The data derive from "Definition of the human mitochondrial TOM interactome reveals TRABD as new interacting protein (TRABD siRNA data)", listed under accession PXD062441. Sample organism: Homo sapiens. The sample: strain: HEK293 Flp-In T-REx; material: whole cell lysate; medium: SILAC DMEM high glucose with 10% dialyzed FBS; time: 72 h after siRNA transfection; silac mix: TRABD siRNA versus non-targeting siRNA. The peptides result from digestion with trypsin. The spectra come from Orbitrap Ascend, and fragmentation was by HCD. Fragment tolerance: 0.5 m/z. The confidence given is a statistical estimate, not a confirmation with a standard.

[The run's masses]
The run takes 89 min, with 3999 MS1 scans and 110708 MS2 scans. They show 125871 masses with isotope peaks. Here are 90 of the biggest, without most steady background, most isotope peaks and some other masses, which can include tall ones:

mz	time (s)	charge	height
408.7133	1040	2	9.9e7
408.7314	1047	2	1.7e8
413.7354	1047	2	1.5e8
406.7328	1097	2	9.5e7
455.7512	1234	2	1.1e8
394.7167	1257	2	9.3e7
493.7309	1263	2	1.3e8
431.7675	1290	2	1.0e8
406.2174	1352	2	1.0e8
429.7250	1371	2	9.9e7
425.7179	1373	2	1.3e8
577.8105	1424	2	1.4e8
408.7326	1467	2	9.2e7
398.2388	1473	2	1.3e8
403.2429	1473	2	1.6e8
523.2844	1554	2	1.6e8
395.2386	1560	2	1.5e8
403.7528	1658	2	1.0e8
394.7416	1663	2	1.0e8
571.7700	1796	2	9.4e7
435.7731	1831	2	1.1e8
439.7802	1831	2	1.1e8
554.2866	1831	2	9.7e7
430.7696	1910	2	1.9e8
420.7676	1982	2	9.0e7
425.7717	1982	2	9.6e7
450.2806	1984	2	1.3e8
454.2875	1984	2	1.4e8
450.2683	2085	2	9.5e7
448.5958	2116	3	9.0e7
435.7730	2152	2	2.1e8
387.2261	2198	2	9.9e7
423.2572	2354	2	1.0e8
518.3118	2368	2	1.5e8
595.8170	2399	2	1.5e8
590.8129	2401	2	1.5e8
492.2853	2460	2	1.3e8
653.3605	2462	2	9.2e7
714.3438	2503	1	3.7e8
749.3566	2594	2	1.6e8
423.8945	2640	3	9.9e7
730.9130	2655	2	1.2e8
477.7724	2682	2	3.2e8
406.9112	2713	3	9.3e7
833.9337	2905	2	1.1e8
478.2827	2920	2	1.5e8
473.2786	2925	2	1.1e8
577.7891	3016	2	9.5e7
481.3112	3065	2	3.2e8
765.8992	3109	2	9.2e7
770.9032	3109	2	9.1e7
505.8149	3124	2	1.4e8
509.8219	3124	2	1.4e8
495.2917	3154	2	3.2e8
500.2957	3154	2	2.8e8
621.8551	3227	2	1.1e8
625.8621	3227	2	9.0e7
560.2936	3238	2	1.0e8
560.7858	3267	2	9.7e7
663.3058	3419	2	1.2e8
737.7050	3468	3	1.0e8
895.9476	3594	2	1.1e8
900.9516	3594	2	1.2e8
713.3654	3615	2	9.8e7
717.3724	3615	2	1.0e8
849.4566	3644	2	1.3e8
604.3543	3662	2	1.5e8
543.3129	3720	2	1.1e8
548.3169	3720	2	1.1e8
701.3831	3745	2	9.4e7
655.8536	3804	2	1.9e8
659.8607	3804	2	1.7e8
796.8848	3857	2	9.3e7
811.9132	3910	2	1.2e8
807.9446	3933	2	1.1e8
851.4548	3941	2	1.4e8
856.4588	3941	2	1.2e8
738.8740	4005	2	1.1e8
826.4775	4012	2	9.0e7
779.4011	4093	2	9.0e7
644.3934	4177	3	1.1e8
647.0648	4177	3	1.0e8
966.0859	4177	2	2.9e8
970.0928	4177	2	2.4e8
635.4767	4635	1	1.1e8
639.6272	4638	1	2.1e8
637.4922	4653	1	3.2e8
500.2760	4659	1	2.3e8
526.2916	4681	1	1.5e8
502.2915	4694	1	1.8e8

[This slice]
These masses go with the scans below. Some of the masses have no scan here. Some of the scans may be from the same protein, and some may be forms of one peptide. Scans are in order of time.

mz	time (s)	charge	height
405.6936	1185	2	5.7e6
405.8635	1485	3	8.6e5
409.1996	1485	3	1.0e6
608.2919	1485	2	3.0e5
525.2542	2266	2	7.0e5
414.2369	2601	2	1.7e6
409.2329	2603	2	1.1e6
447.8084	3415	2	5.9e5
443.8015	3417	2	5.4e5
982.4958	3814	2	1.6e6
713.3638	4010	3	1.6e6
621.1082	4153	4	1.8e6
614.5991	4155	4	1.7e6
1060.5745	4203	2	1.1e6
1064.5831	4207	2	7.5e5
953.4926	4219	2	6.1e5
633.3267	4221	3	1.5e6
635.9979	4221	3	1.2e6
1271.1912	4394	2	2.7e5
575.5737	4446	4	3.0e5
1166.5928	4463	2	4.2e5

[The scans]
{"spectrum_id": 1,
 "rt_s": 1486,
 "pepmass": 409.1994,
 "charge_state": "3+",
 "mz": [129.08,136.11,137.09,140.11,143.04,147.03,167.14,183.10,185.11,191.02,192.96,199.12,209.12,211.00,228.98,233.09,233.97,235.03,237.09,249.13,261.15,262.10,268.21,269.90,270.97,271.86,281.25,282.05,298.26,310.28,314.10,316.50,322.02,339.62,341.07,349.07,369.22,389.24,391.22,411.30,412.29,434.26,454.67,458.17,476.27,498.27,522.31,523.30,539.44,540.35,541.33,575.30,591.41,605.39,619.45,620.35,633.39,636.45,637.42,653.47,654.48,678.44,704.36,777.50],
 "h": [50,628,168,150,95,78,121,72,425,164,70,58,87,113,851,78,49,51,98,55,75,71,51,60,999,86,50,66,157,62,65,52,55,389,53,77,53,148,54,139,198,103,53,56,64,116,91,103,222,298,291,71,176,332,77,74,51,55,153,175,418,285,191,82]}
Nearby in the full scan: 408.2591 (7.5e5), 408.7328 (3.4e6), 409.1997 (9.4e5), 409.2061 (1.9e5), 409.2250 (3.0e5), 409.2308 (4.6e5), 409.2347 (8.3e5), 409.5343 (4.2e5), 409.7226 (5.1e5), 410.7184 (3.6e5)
Ranked matches:
1. ETSMVHELNR[+10.0083] (0.99)
Source protein: Protein transport protein Sec61 subunit alpha isoform 1 (SEC61A1, P61619)
Matched peaks:
ion	m/z
y1	185.11
y3	412.29
y5	678.44
y5(2+)	339.62
y6	777.50
y6(2+)	389.24
y8(2+)	498.27
y1-H2O	167.14
y4-H2O	523.30

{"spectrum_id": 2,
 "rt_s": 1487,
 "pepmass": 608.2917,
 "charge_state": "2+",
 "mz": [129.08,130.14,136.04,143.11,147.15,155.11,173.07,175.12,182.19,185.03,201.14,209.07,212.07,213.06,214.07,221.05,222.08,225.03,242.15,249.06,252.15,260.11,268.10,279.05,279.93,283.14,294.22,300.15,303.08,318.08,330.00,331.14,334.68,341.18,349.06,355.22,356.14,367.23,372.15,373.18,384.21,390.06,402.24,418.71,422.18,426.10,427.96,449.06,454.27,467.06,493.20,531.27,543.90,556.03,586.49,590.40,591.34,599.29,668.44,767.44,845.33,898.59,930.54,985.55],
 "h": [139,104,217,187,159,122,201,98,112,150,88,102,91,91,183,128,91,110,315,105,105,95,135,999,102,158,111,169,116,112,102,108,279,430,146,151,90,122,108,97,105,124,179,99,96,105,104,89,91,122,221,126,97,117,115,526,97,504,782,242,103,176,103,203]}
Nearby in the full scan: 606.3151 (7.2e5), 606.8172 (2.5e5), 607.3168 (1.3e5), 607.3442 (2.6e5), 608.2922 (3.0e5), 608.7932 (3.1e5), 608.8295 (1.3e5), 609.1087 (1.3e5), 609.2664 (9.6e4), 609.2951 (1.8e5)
Compared with scan 1, this peptide measures about 10.01 Da lighter. Shifted by that mass: scan 1's y1 to 175.12, y3 to 402.24, y5 to 668.44, y6 to 767.44.
Ranked matches:
1. ETSMVHELNR (0.99)
Source protein: Protein transport protein Sec61 subunit alpha isoform 1 (SEC61A1, P61619)
Matched peaks:
ion	m/z
y1	175.12
y3	402.24
y4	531.27
y5	668.44
y6	767.44
y7	898.59
y8	985.55
y9(2+)	543.90
b3	318.08
b3-H2O	300.15
y3-H2O or y6(2+)	384.21
precursor-H2O(2+)	599.29

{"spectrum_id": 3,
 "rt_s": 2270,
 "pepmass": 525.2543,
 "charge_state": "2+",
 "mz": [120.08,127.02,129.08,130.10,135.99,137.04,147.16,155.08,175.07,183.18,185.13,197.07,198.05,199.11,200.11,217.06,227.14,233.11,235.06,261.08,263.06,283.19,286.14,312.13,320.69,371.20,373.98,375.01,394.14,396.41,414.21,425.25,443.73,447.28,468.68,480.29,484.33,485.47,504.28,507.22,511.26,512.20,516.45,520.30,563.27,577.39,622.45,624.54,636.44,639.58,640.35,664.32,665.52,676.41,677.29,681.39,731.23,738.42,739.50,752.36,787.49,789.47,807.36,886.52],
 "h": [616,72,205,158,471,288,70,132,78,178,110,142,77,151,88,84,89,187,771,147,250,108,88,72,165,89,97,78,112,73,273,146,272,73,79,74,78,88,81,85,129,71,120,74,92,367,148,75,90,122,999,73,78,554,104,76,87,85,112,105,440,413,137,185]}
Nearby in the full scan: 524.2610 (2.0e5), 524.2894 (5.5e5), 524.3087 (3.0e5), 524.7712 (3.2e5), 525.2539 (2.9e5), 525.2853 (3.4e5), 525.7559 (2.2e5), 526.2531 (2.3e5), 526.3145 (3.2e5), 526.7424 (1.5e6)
Ranked matches:
1. DFFPETGTK[+8.0142] (0.98)
Source protein: Tyrosine--tRNA ligase, mitochondrial (YARS2, Q9Y2Z4)
Matched peaks:
ion	m/z
y1	155.08
y4	414.21
y6	640.35
y6(2+)	320.69
y7	787.49
y7(2+)	394.14
b2	263.06
b4	507.22
a2	235.06
precursor-H2O(2+)	516.45
imm(F)	120.08

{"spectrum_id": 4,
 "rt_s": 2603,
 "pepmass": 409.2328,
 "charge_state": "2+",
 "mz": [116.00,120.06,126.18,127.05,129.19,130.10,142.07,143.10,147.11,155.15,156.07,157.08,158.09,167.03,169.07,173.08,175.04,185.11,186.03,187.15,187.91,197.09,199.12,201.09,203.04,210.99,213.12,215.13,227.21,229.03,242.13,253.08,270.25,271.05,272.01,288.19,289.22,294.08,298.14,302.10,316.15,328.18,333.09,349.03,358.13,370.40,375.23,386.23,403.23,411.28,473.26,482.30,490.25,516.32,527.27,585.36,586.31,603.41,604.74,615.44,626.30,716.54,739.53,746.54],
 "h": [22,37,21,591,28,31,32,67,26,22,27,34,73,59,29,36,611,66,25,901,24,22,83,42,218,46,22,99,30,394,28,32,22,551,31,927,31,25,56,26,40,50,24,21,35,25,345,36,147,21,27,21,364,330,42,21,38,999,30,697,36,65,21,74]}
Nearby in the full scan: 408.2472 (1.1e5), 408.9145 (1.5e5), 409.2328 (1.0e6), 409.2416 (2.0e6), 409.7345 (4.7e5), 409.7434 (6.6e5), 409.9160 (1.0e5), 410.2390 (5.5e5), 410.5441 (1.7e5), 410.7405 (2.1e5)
Ranked matches:
1. AMVLDLR (0.99)
Source protein: Proteasome activator complex subunit 2 (PSME2, Q9UL46)
Matched peaks:
ion	m/z
y2	288.19
y3	403.23
y4	516.32
y5	615.44
b2	203.04
b3	302.10
y1-H2O	157.08
y1-NH3	158.09
y3-NH3	386.23
b2-H2O	185.11
a2 or y1	175.04

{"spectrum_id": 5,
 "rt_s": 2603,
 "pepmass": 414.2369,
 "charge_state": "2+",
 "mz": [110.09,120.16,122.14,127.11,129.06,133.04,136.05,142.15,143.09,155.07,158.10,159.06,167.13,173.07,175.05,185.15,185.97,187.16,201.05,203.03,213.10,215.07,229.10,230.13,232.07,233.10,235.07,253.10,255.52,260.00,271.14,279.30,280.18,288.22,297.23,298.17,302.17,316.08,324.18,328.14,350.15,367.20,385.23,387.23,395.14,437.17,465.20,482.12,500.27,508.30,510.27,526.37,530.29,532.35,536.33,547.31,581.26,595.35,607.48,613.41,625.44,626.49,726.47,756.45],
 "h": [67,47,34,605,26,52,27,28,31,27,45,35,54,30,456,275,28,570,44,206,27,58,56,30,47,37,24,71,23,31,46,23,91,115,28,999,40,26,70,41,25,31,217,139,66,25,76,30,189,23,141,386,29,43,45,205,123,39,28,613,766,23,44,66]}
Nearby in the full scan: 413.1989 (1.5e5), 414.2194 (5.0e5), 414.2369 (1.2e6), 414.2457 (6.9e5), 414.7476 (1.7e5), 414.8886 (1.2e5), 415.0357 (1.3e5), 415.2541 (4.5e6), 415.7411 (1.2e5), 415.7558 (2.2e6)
Compared with scan 4, this peptide measures about 10.01 Da heavier. Shared peaks include scan 4's b2 and b3. Moved by the same mass: that scan's y2 to 298.17, y4 to 526.37, y5 to 625.44.
Ranked matches:
1. AMVLDLR[+10.0083] (0.99)
Source protein: Proteasome activator complex subunit 2 (PSME2, Q9UL46)
Matched peaks:
ion	m/z
y1	185.15
y2	298.17
y4	526.37
y5	625.44
y6	756.45
b2	203.03
b3	302.17
b5	530.29
y1-H2O	167.13
y2-H2O	280.18
y4-H2O	508.30
y5-H2O	607.48
a2	175.05
a4	387.23
y5 13C	626.49

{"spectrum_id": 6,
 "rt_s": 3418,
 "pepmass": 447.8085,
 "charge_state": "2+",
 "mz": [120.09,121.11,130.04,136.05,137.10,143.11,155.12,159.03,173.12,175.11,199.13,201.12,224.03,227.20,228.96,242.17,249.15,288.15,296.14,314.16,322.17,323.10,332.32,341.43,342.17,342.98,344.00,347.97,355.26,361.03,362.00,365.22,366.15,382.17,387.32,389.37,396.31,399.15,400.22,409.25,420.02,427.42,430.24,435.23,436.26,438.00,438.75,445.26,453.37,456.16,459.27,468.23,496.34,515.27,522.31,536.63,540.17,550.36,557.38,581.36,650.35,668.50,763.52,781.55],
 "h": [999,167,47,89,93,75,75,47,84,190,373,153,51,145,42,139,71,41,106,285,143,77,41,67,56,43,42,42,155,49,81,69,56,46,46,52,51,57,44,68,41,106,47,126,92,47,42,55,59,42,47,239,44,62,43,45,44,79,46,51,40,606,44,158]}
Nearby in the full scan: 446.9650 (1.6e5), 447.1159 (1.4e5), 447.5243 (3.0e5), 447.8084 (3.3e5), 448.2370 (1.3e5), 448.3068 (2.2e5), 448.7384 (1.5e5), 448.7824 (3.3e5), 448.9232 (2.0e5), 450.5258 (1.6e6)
Ranked matches:
1. LLSILLSK[+8.0142] (0.50)
2. ILSILLSK[+8.0142] (0.50)
The I/L forms fit the peaks equally well.
Source protein: A-kinase anchor protein 17A (AKAP17A, Q02040) (or a close relative)
Matched peaks, taking the likeliest candidate:
ion	m/z
y1	155.12
y2	242.17
y3	355.26
y4	468.23
y5	581.36
y6	668.50
y7	781.55
b2	227.20
b3	314.16
b4	427.42
y1-H2O	137.10
y6-H2O	650.35
y7-H2O	763.52
b3-H2O	296.14
b4-H2O	409.25
b5-H2O	522.31
a2	199.13

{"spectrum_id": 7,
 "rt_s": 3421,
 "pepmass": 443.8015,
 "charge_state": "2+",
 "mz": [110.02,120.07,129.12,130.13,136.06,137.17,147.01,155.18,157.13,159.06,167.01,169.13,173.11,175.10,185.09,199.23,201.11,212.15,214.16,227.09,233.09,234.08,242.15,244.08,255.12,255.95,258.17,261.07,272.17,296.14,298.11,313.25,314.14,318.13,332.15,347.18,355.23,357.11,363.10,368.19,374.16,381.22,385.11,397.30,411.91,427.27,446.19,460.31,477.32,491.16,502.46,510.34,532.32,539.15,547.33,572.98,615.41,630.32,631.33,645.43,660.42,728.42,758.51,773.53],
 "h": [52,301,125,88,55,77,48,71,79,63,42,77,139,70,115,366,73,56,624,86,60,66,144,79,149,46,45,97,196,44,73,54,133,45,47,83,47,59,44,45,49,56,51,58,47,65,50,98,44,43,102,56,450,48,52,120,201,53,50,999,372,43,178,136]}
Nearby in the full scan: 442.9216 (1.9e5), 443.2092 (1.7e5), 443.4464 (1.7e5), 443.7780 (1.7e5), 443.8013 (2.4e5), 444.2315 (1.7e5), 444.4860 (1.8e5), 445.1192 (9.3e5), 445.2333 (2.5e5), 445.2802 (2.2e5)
Ranked matches:
1. LLSILLSK (0.90)
2. ILSILLSK (0.05)
The I/L forms fit the peaks equally well.
Source protein: A-kinase anchor protein 17A (AKAP17A, Q02040) (or a close relative)
Matched peaks, taking the likeliest candidate:
ion	m/z
y1	147.01
y2	234.08
y3	347.18
y4	460.31
y6	660.42
y7	773.53
b2	227.09
b3	314.14
b4	427.27
y1-H2O	129.12
b3-H2O	296.14
a2	199.23

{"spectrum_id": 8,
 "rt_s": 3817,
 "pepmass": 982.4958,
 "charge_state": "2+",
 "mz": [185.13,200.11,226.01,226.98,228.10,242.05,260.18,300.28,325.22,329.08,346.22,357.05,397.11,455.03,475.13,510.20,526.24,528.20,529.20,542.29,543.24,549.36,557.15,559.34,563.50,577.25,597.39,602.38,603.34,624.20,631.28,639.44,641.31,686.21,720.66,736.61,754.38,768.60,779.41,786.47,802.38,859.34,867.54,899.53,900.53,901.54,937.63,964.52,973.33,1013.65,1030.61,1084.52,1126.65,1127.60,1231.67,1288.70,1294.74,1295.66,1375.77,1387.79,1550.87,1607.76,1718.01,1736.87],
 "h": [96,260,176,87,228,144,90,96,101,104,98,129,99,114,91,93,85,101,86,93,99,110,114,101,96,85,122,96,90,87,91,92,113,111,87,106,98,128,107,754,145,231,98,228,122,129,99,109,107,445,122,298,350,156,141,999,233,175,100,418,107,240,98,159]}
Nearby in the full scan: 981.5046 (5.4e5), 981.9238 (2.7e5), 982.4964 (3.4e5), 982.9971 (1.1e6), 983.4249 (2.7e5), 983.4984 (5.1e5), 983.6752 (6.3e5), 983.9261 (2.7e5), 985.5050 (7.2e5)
Ranked matches:
1. NLEGYVGFANLPNQVYR[+10.0083] (0.99)
Source protein: Septin-7 (SEPTIN7, Q16181)
Matched peaks:
ion	m/z
y1	185.13
y6	786.47
y7	899.53
y8	1013.65
y9	1084.52
y10	1231.67
y11	1288.70
y12	1387.79
y13	1550.87
y14	1607.76
y15	1736.87
b2	228.10
b5	577.25
b4-NH3	397.11
b5-H2O	559.34
a2	200.11
a3	329.08
a5	549.36
precursor-H2O(2+)	973.33
y7 13C	900.53

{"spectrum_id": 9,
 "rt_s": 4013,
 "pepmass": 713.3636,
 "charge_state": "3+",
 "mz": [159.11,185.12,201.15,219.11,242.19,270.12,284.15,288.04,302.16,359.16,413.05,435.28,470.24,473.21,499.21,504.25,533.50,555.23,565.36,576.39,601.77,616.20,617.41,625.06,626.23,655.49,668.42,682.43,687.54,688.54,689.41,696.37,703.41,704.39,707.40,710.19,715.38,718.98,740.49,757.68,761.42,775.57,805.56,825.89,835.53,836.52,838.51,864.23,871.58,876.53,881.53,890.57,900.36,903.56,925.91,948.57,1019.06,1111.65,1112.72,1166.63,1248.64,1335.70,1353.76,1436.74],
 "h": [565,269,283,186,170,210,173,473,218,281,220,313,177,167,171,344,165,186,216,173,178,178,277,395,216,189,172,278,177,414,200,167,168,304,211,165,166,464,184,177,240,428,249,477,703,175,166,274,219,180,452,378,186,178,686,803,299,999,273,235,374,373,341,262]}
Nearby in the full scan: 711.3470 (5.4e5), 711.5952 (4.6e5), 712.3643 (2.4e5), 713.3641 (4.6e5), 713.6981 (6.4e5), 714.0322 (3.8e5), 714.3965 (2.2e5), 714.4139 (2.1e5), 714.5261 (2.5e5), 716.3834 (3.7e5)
Ranked matches:
1. TGEAETITSHYLFALGVYR[+10.0083] (0.99)
Source protein: ER lumen protein-retaining receptor 1 (KDELR1, P24390)
Matched peaks:
ion	m/z
y1	185.12
y4	504.25
y5	617.41
y6	688.54
y7	835.53
y8	948.57
y9	1111.65
y10	1248.64
y10(2+)	625.06
y11	1335.70
y11(2+)	668.42
y12	1436.74
y12(2+)	718.98
y13(2+)	775.57
y14(2+)	825.89
y15(2+)	890.57
y16(2+)	925.91
y18(2+)	1019.06
b2	159.11
b3	288.04
b4	359.16
b14(2+)	761.42
b3-H2O	270.12
b5-H2O	470.24
precursor-H2O(3+)	707.40
y6 13C	689.41
y7 13C	836.52
y9 13C	1112.72

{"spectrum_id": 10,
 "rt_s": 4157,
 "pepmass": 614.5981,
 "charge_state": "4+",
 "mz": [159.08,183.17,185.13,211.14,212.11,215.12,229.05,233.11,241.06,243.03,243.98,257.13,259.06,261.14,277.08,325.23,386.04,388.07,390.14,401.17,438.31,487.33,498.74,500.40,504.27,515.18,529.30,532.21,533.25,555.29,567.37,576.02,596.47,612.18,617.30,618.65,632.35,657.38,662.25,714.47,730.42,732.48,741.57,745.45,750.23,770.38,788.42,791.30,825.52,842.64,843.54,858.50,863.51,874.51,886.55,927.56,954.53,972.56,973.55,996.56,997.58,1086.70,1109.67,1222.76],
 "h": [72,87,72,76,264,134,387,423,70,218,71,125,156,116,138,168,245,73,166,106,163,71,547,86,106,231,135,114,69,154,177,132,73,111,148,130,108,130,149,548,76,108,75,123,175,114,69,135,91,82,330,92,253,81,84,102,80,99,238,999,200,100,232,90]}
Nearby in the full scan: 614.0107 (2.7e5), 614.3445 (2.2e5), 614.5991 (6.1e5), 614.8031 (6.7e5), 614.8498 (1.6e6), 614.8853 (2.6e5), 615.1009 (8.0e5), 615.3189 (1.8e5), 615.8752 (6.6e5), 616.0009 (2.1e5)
Ranked matches:
1. FLEVIKPFC[+57.0215]VILPEIQKPER (0.99)
Source protein: Protein transport protein Sec61 subunit alpha isoform 1 (SEC61A1, P61619)
Matched peaks:
ion	m/z
y3	401.17
y4	529.30
y5	657.38
y6	770.38
y8	996.56
y8(2+)	498.74
y9	1109.67
y9(2+)	555.29
y10	1222.76
y10(2+)	612.18
y12(2+)	741.57
y14(2+)	863.51
y15(2+)	927.56
b2	261.14
b3	390.14
b10(2+)	617.30
b14(2+)	843.54
a2	233.11
y12-H2O(2+) or y18(3+)	732.48
y8 13C	997.58

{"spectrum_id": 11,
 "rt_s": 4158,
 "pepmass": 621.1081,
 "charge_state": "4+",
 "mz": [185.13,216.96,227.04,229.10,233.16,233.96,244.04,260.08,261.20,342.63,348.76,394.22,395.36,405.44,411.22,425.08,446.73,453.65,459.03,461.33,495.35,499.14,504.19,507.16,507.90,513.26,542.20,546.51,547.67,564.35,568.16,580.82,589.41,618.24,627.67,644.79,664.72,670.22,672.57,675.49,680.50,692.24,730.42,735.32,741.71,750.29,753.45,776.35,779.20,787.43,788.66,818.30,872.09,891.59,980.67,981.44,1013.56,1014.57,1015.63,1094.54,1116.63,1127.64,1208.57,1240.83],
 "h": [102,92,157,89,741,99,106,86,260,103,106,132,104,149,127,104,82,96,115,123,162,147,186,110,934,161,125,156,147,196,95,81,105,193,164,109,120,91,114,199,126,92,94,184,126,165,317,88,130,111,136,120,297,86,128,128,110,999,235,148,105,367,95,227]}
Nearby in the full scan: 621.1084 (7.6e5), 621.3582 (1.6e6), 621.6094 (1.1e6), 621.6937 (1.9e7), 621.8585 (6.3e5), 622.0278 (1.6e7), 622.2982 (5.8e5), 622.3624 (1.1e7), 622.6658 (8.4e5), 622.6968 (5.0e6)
Ranked matches:
1. FLEVIK[+8.0142]PFC[+57.0215]VILPEIQK[+8.0142]PER[+10.0083] (0.99)
Source protein: Protein transport protein Sec61 subunit alpha isoform 1 (SEC61A1, P61619)
Matched peaks:
ion	m/z
y1	185.13
y3	411.22
y5	675.49
y6	788.66
y8	1014.57
y8(2+)	507.90
y9	1127.64
y10	1240.83
y15(3+)	627.67
y19(3+)	779.20
b2	261.20
a2	233.16
y8 13C	1015.63

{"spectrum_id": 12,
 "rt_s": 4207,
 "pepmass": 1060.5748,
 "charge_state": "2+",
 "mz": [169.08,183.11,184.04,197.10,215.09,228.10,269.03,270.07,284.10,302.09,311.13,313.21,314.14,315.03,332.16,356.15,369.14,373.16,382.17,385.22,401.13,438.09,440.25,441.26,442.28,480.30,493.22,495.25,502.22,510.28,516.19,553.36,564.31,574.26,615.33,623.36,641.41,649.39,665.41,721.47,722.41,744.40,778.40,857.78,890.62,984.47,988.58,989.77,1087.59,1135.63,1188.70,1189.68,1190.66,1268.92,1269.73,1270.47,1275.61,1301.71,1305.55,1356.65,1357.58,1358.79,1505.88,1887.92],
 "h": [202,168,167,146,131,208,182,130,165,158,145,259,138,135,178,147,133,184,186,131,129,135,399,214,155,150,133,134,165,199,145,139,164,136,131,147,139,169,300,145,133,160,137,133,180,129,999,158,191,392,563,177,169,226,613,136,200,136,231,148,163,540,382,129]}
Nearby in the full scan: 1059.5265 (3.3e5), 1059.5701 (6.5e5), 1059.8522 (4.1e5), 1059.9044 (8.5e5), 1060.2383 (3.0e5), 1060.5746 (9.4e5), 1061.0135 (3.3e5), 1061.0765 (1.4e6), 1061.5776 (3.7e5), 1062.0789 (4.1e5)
Ranked matches:
1. LTGEDVFGITVPLITSTTGAK (0.99)
Source protein: Tyrosine--tRNA ligase, mitochondrial (YARS2, Q9Y2Z4)
Matched peaks:
ion	m/z
y6	564.31
y7	665.41
y8	778.40
y10	988.58
y11	1087.59
y12	1188.70
y13	1301.71
y14	1358.79
y15	1505.88
b2	215.09
b4	401.13
b5	516.19
b6	615.33
y19-H2O	1887.92
b2-H2O	197.10
b7-H2O	744.40
a4	373.16
y10 13C	989.77
y12 13C	1189.68

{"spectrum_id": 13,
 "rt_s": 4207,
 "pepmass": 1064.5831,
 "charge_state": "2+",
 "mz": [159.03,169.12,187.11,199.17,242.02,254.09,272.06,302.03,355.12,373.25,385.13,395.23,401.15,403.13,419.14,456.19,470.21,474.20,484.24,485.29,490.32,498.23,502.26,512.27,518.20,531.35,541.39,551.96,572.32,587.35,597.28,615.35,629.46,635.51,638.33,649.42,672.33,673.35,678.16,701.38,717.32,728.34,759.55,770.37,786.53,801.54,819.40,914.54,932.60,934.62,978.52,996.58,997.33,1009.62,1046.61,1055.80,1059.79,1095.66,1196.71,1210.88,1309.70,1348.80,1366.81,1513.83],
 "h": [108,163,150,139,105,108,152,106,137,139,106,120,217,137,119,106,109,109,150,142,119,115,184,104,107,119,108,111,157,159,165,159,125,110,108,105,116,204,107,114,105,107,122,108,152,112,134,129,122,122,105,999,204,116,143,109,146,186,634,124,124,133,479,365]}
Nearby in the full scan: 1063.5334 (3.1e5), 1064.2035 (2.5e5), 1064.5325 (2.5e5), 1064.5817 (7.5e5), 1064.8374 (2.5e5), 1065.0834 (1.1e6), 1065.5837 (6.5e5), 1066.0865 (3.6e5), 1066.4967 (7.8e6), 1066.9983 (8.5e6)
Against scan 12, the neutral mass is about 8.02 Da heavier. The peaks in common include scan 12's b4 and b6. Shifted by that mass: that scan's y6 to 572.32, y7 to 673.35, y8 to 786.53, y10 to 996.58, y11 to 1095.66.
Ranked matches:
1. LTGEDVFGITVPLITSTTGAK[+8.0142] (0.99)
Source protein: Tyrosine--tRNA ligase, mitochondrial (YARS2, Q9Y2Z4)
Matched peaks:
ion	m/z
y5	485.29
y6	572.32
y7	673.35
y8	786.53
y10	996.58
y11	1095.66
y12	1196.71
y13	1309.70
y14	1366.81
y15	1513.83
b3	272.06
b4	401.15
b6	615.35
b8	819.40
b9	932.60
y14-H2O	1348.80
b3-H2O	254.09
b5-H2O	498.23
b6-H2O	597.28
b9-H2O	914.54
a2	187.11
a4	373.25
a6	587.35
precursor-H2O(2+)	1055.80

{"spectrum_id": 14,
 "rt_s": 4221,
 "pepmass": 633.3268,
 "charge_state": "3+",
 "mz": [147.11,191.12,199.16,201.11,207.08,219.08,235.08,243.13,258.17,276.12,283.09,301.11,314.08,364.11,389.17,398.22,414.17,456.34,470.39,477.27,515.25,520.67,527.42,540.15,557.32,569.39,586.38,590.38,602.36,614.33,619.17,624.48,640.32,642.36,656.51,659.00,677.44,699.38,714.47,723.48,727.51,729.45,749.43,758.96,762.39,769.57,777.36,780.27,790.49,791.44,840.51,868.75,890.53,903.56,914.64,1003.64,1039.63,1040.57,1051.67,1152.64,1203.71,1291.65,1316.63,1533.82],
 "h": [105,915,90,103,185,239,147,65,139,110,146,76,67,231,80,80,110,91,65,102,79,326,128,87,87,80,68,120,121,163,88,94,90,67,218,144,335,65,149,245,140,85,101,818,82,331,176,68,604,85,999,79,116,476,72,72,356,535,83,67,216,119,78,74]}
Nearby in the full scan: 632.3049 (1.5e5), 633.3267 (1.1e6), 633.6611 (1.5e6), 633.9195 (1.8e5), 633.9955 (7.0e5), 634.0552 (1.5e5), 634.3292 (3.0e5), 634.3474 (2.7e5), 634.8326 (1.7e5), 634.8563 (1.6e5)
Ranked matches:
1. AFYAELYHIISSNLEK (0.99)
Source protein: Proteasome activator complex subunit 2 (PSME2, Q9UL46)
Matched peaks:
ion	m/z
y1	147.11
y2	276.12
y3	389.17
y5	590.38
y6	677.44
y7	790.49
y8	903.56
y9	1040.57
y9(2+)	520.67
y10	1203.71
y11	1316.63
y11(2+)	659.00
y12(2+)	723.48
y13(2+)	758.96
y14(2+)	840.51
b2	219.08
y2-H2O	258.17
y12-H2O(2+)	714.47
b2-H2O	201.11
b3-H2O	364.11
a2	191.12
y10(2+) or b10-H2O(2+)	602.36
y7 13C	791.44

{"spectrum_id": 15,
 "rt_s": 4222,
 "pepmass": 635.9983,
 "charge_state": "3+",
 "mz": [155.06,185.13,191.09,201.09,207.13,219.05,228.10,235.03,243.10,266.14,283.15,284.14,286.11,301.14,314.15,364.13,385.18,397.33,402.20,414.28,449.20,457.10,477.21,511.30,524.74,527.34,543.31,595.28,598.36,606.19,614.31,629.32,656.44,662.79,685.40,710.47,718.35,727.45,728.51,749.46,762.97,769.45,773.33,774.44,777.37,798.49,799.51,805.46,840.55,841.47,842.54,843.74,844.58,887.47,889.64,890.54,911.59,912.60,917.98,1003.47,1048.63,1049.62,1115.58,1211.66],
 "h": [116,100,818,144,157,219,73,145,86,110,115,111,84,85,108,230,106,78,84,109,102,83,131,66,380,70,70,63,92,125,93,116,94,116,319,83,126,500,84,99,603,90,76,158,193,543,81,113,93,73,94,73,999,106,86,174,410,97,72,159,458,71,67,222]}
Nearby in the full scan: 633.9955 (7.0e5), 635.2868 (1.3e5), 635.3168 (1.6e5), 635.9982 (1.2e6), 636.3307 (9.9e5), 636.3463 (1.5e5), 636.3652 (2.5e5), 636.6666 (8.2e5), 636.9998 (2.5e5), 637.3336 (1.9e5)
Compared with scan 14, the neutral mass is about 8.01 Da heavier. Recurring here: scan 14's b2. Moved by the same mass: scan 14's y1 to 155.06, y3 to 397.33, y5 to 598.36, y6 to 685.40, y7 to 798.49.
Ranked matches:
1. AFYAELYHIISSNLEK[+8.0142] (0.99)
Source protein: Proteasome activator complex subunit 2 (PSME2, Q9UL46)
Matched peaks:
ion	m/z
y1	155.06
y3	397.33
y4	511.30
y5	598.36
y6	685.40
y7	798.49
y8	911.59
y9	1048.63
y9(2+)	524.74
y10	1211.66
y11(2+)	662.79
y12(2+)	727.45
y13(2+)	762.97
y14(2+)	844.58
y15(2+)	917.98
b2	219.05
b2-H2O	201.09
b3-H2O	364.13
a2	191.09
y7 13C	799.51
y8 13C	912.60
y9 13C	1049.62

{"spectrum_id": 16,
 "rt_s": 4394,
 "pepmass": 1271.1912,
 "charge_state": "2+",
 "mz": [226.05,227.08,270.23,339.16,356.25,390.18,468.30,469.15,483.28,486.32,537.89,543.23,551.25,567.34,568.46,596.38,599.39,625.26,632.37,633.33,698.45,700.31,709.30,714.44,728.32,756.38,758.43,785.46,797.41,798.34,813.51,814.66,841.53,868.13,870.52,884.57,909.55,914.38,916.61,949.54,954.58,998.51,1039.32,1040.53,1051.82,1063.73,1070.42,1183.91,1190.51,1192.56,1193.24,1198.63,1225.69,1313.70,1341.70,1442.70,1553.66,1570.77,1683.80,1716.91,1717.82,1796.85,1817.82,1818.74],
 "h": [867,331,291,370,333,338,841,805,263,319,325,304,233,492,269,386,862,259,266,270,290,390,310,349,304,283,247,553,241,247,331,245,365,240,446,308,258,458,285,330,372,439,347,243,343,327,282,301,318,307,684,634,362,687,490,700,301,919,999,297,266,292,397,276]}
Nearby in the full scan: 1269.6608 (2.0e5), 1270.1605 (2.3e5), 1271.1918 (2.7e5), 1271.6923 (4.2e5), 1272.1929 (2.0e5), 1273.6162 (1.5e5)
Ranked matches:
1. IIYLNQLLQEDSLNVADLTSLR[+10.0083] (0.99)
Source protein: Proteasome activator complex subunit 2 (PSME2, Q9UL46)
Matched peaks:
ion	m/z
y4	486.32
y5	599.39
y6	714.44
y7	785.46
y8	884.57
y9	998.51
y11	1198.63
y12	1313.70
y13	1442.70
y14	1570.77
y15	1683.80
y16	1796.85
b3	390.18
b6-NH3	728.32
b7-NH3	841.53
b8-NH3	954.58

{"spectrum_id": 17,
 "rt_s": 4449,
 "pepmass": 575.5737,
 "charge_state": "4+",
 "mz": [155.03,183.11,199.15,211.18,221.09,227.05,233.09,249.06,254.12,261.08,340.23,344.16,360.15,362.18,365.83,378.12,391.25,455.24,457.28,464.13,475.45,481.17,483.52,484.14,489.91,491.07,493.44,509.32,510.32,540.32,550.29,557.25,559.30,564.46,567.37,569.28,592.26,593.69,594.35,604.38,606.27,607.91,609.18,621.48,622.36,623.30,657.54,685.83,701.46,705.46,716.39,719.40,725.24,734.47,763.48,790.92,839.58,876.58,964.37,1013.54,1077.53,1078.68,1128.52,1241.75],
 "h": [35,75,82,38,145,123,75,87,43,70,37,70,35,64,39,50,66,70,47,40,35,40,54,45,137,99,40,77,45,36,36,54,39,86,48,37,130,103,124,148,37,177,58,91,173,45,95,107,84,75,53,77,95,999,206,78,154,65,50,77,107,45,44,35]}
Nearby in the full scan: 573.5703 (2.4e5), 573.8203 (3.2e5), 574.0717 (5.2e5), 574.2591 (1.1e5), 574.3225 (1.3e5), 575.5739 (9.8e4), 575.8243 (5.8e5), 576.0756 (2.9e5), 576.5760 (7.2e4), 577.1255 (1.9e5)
Ranked matches:
1. LFTFLPLPEIDHIMQLHVK[+8.0142] (0.99)
Source protein: Tyrosine--tRNA ligase, mitochondrial (YARS2, Q9Y2Z4)
Matched peaks:
ion	m/z
y1	155.03
y2	254.12
y3	391.25
y6	763.48
y7	876.58
y8	1013.54
y9	1128.52
y10	1241.75
y10(2+)	621.48
y11(2+)	685.83
y12(2+)	734.47
y12(3+)	489.91
y13(2+)	790.92
y14(2+)	839.58
b2	261.08
b3	362.18
b4	509.32
b5	622.36
b6	719.40
b3-H2O	344.16
b5-H2O	604.38
b6-H2O	701.46
a2	233.09
a5	594.35
b5 13C	623.30

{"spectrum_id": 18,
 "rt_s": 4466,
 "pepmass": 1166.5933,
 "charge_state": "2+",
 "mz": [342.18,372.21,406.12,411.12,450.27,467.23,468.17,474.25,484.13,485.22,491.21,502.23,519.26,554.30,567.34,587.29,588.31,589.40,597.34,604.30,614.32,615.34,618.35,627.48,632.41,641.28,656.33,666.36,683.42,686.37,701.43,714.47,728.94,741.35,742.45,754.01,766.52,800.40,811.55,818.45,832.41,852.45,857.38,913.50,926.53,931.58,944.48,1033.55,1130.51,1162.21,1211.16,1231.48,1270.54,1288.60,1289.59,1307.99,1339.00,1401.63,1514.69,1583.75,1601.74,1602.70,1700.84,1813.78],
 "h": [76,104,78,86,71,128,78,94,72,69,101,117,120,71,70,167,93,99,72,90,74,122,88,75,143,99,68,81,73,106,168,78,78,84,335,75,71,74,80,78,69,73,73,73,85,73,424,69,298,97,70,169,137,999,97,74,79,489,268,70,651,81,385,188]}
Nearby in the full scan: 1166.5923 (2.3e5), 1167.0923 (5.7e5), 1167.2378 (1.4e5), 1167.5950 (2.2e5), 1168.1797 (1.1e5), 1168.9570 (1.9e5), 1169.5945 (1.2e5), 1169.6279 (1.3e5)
Ranked matches:
1. FSGNLLVSLLGTWSDTSSGGPAR[+10.0083] (0.99)
Source protein: Protein transport protein Sec61 subunit alpha isoform 1 (SEC61A1, P61619)
Matched peaks:
ion	m/z
y5	467.23
y6	554.30
y7	641.28
y8	742.45
y9	857.38
y10	944.48
y11	1130.51
y12	1231.48
y13	1288.60
y14	1401.63
y14(2+)	701.43
y15	1514.69
y16	1601.74
y17	1700.84
y18	1813.78
b4	406.12
b5	519.26
b6	632.41
b8	818.45
b9	931.58
y5-NH3	450.27
y13-H2O	1270.54
y16-H2O	1583.75
b5-NH3	502.23
b6-H2O	614.32
b6-NH3	615.34
b7-NH3	714.47
b8-H2O	800.40
b9-H2O	913.50
a5	491.21
a6	604.30
y13 13C	1289.59
y16 13C	1602.70

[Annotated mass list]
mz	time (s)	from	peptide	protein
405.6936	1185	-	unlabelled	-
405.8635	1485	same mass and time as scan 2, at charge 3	ETSMVHELNR	SEC61A1
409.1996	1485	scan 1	ETSMVHELNR[+10.0083]	SEC61A1
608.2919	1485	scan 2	ETSMVHELNR	SEC61A1
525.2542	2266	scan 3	DFFPETGTK[+8.0142]	YARS2
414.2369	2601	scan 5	AMVLDLR[+10.0083]	PSME2
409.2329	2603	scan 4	AMVLDLR	PSME2
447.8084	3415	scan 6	LLSILLSK[+8.0142] (I or L uncertain)	AKAP17A (or a close relative)
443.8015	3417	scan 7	LLSILLSK	AKAP17A (or a close relative)
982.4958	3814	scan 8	NLEGYVGFANLPNQVYR[+10.0083]	SEPTIN7
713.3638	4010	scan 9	TGEAETITSHYLFALGVYR[+10.0083]	KDELR1
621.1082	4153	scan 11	FLEVIK[+8.0142]PFC[+57.0215]VILPEIQK[+8.0142]PER[+10.0083]	SEC61A1
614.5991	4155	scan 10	FLEVIKPFC[+57.0215]VILPEIQKPER	SEC61A1
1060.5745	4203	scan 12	LTGEDVFGITVPLITSTTGAK	YARS2
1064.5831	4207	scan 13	LTGEDVFGITVPLITSTTGAK[+8.0142]	YARS2
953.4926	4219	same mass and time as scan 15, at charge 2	AFYAELYHIISSNLEK[+8.0142]	PSME2
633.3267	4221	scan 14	AFYAELYHIISSNLEK	PSME2
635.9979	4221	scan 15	AFYAELYHIISSNLEK[+8.0142]	PSME2
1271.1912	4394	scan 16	IIYLNQLLQEDSLNVADLTSLR[+10.0083]	PSME2
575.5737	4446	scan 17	LFTFLPLPEIDHIMQLHVK[+8.0142]	YARS2
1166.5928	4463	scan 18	FSGNLLVSLLGTWSDTSSGGPAR[+10.0083]	SEC61A1

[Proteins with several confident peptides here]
- Scans 1, 2, 10, 11 and 18: 3 peptides of Protein transport protein Sec61 subunit alpha isoform 1 (SEC61A1, P61619). These scans cover residues 5-24, 312-334 and 406-415 of its 476 residues.
- Scans 3, 12, 13 and 17: 3 peptides of Tyrosine--tRNA ligase, mitochondrial (YARS2, Q9Y2Z4). These scans cover residues 50-58, 261-281 and 320-338 of its 477 residues.
- Scans 4, 5, 14, 15 and 16: 3 peptides of Proteasome activator complex subunit 2 (PSME2, Q9UL46). These scans cover residues 40-61 and 204-226 of its 239 residues.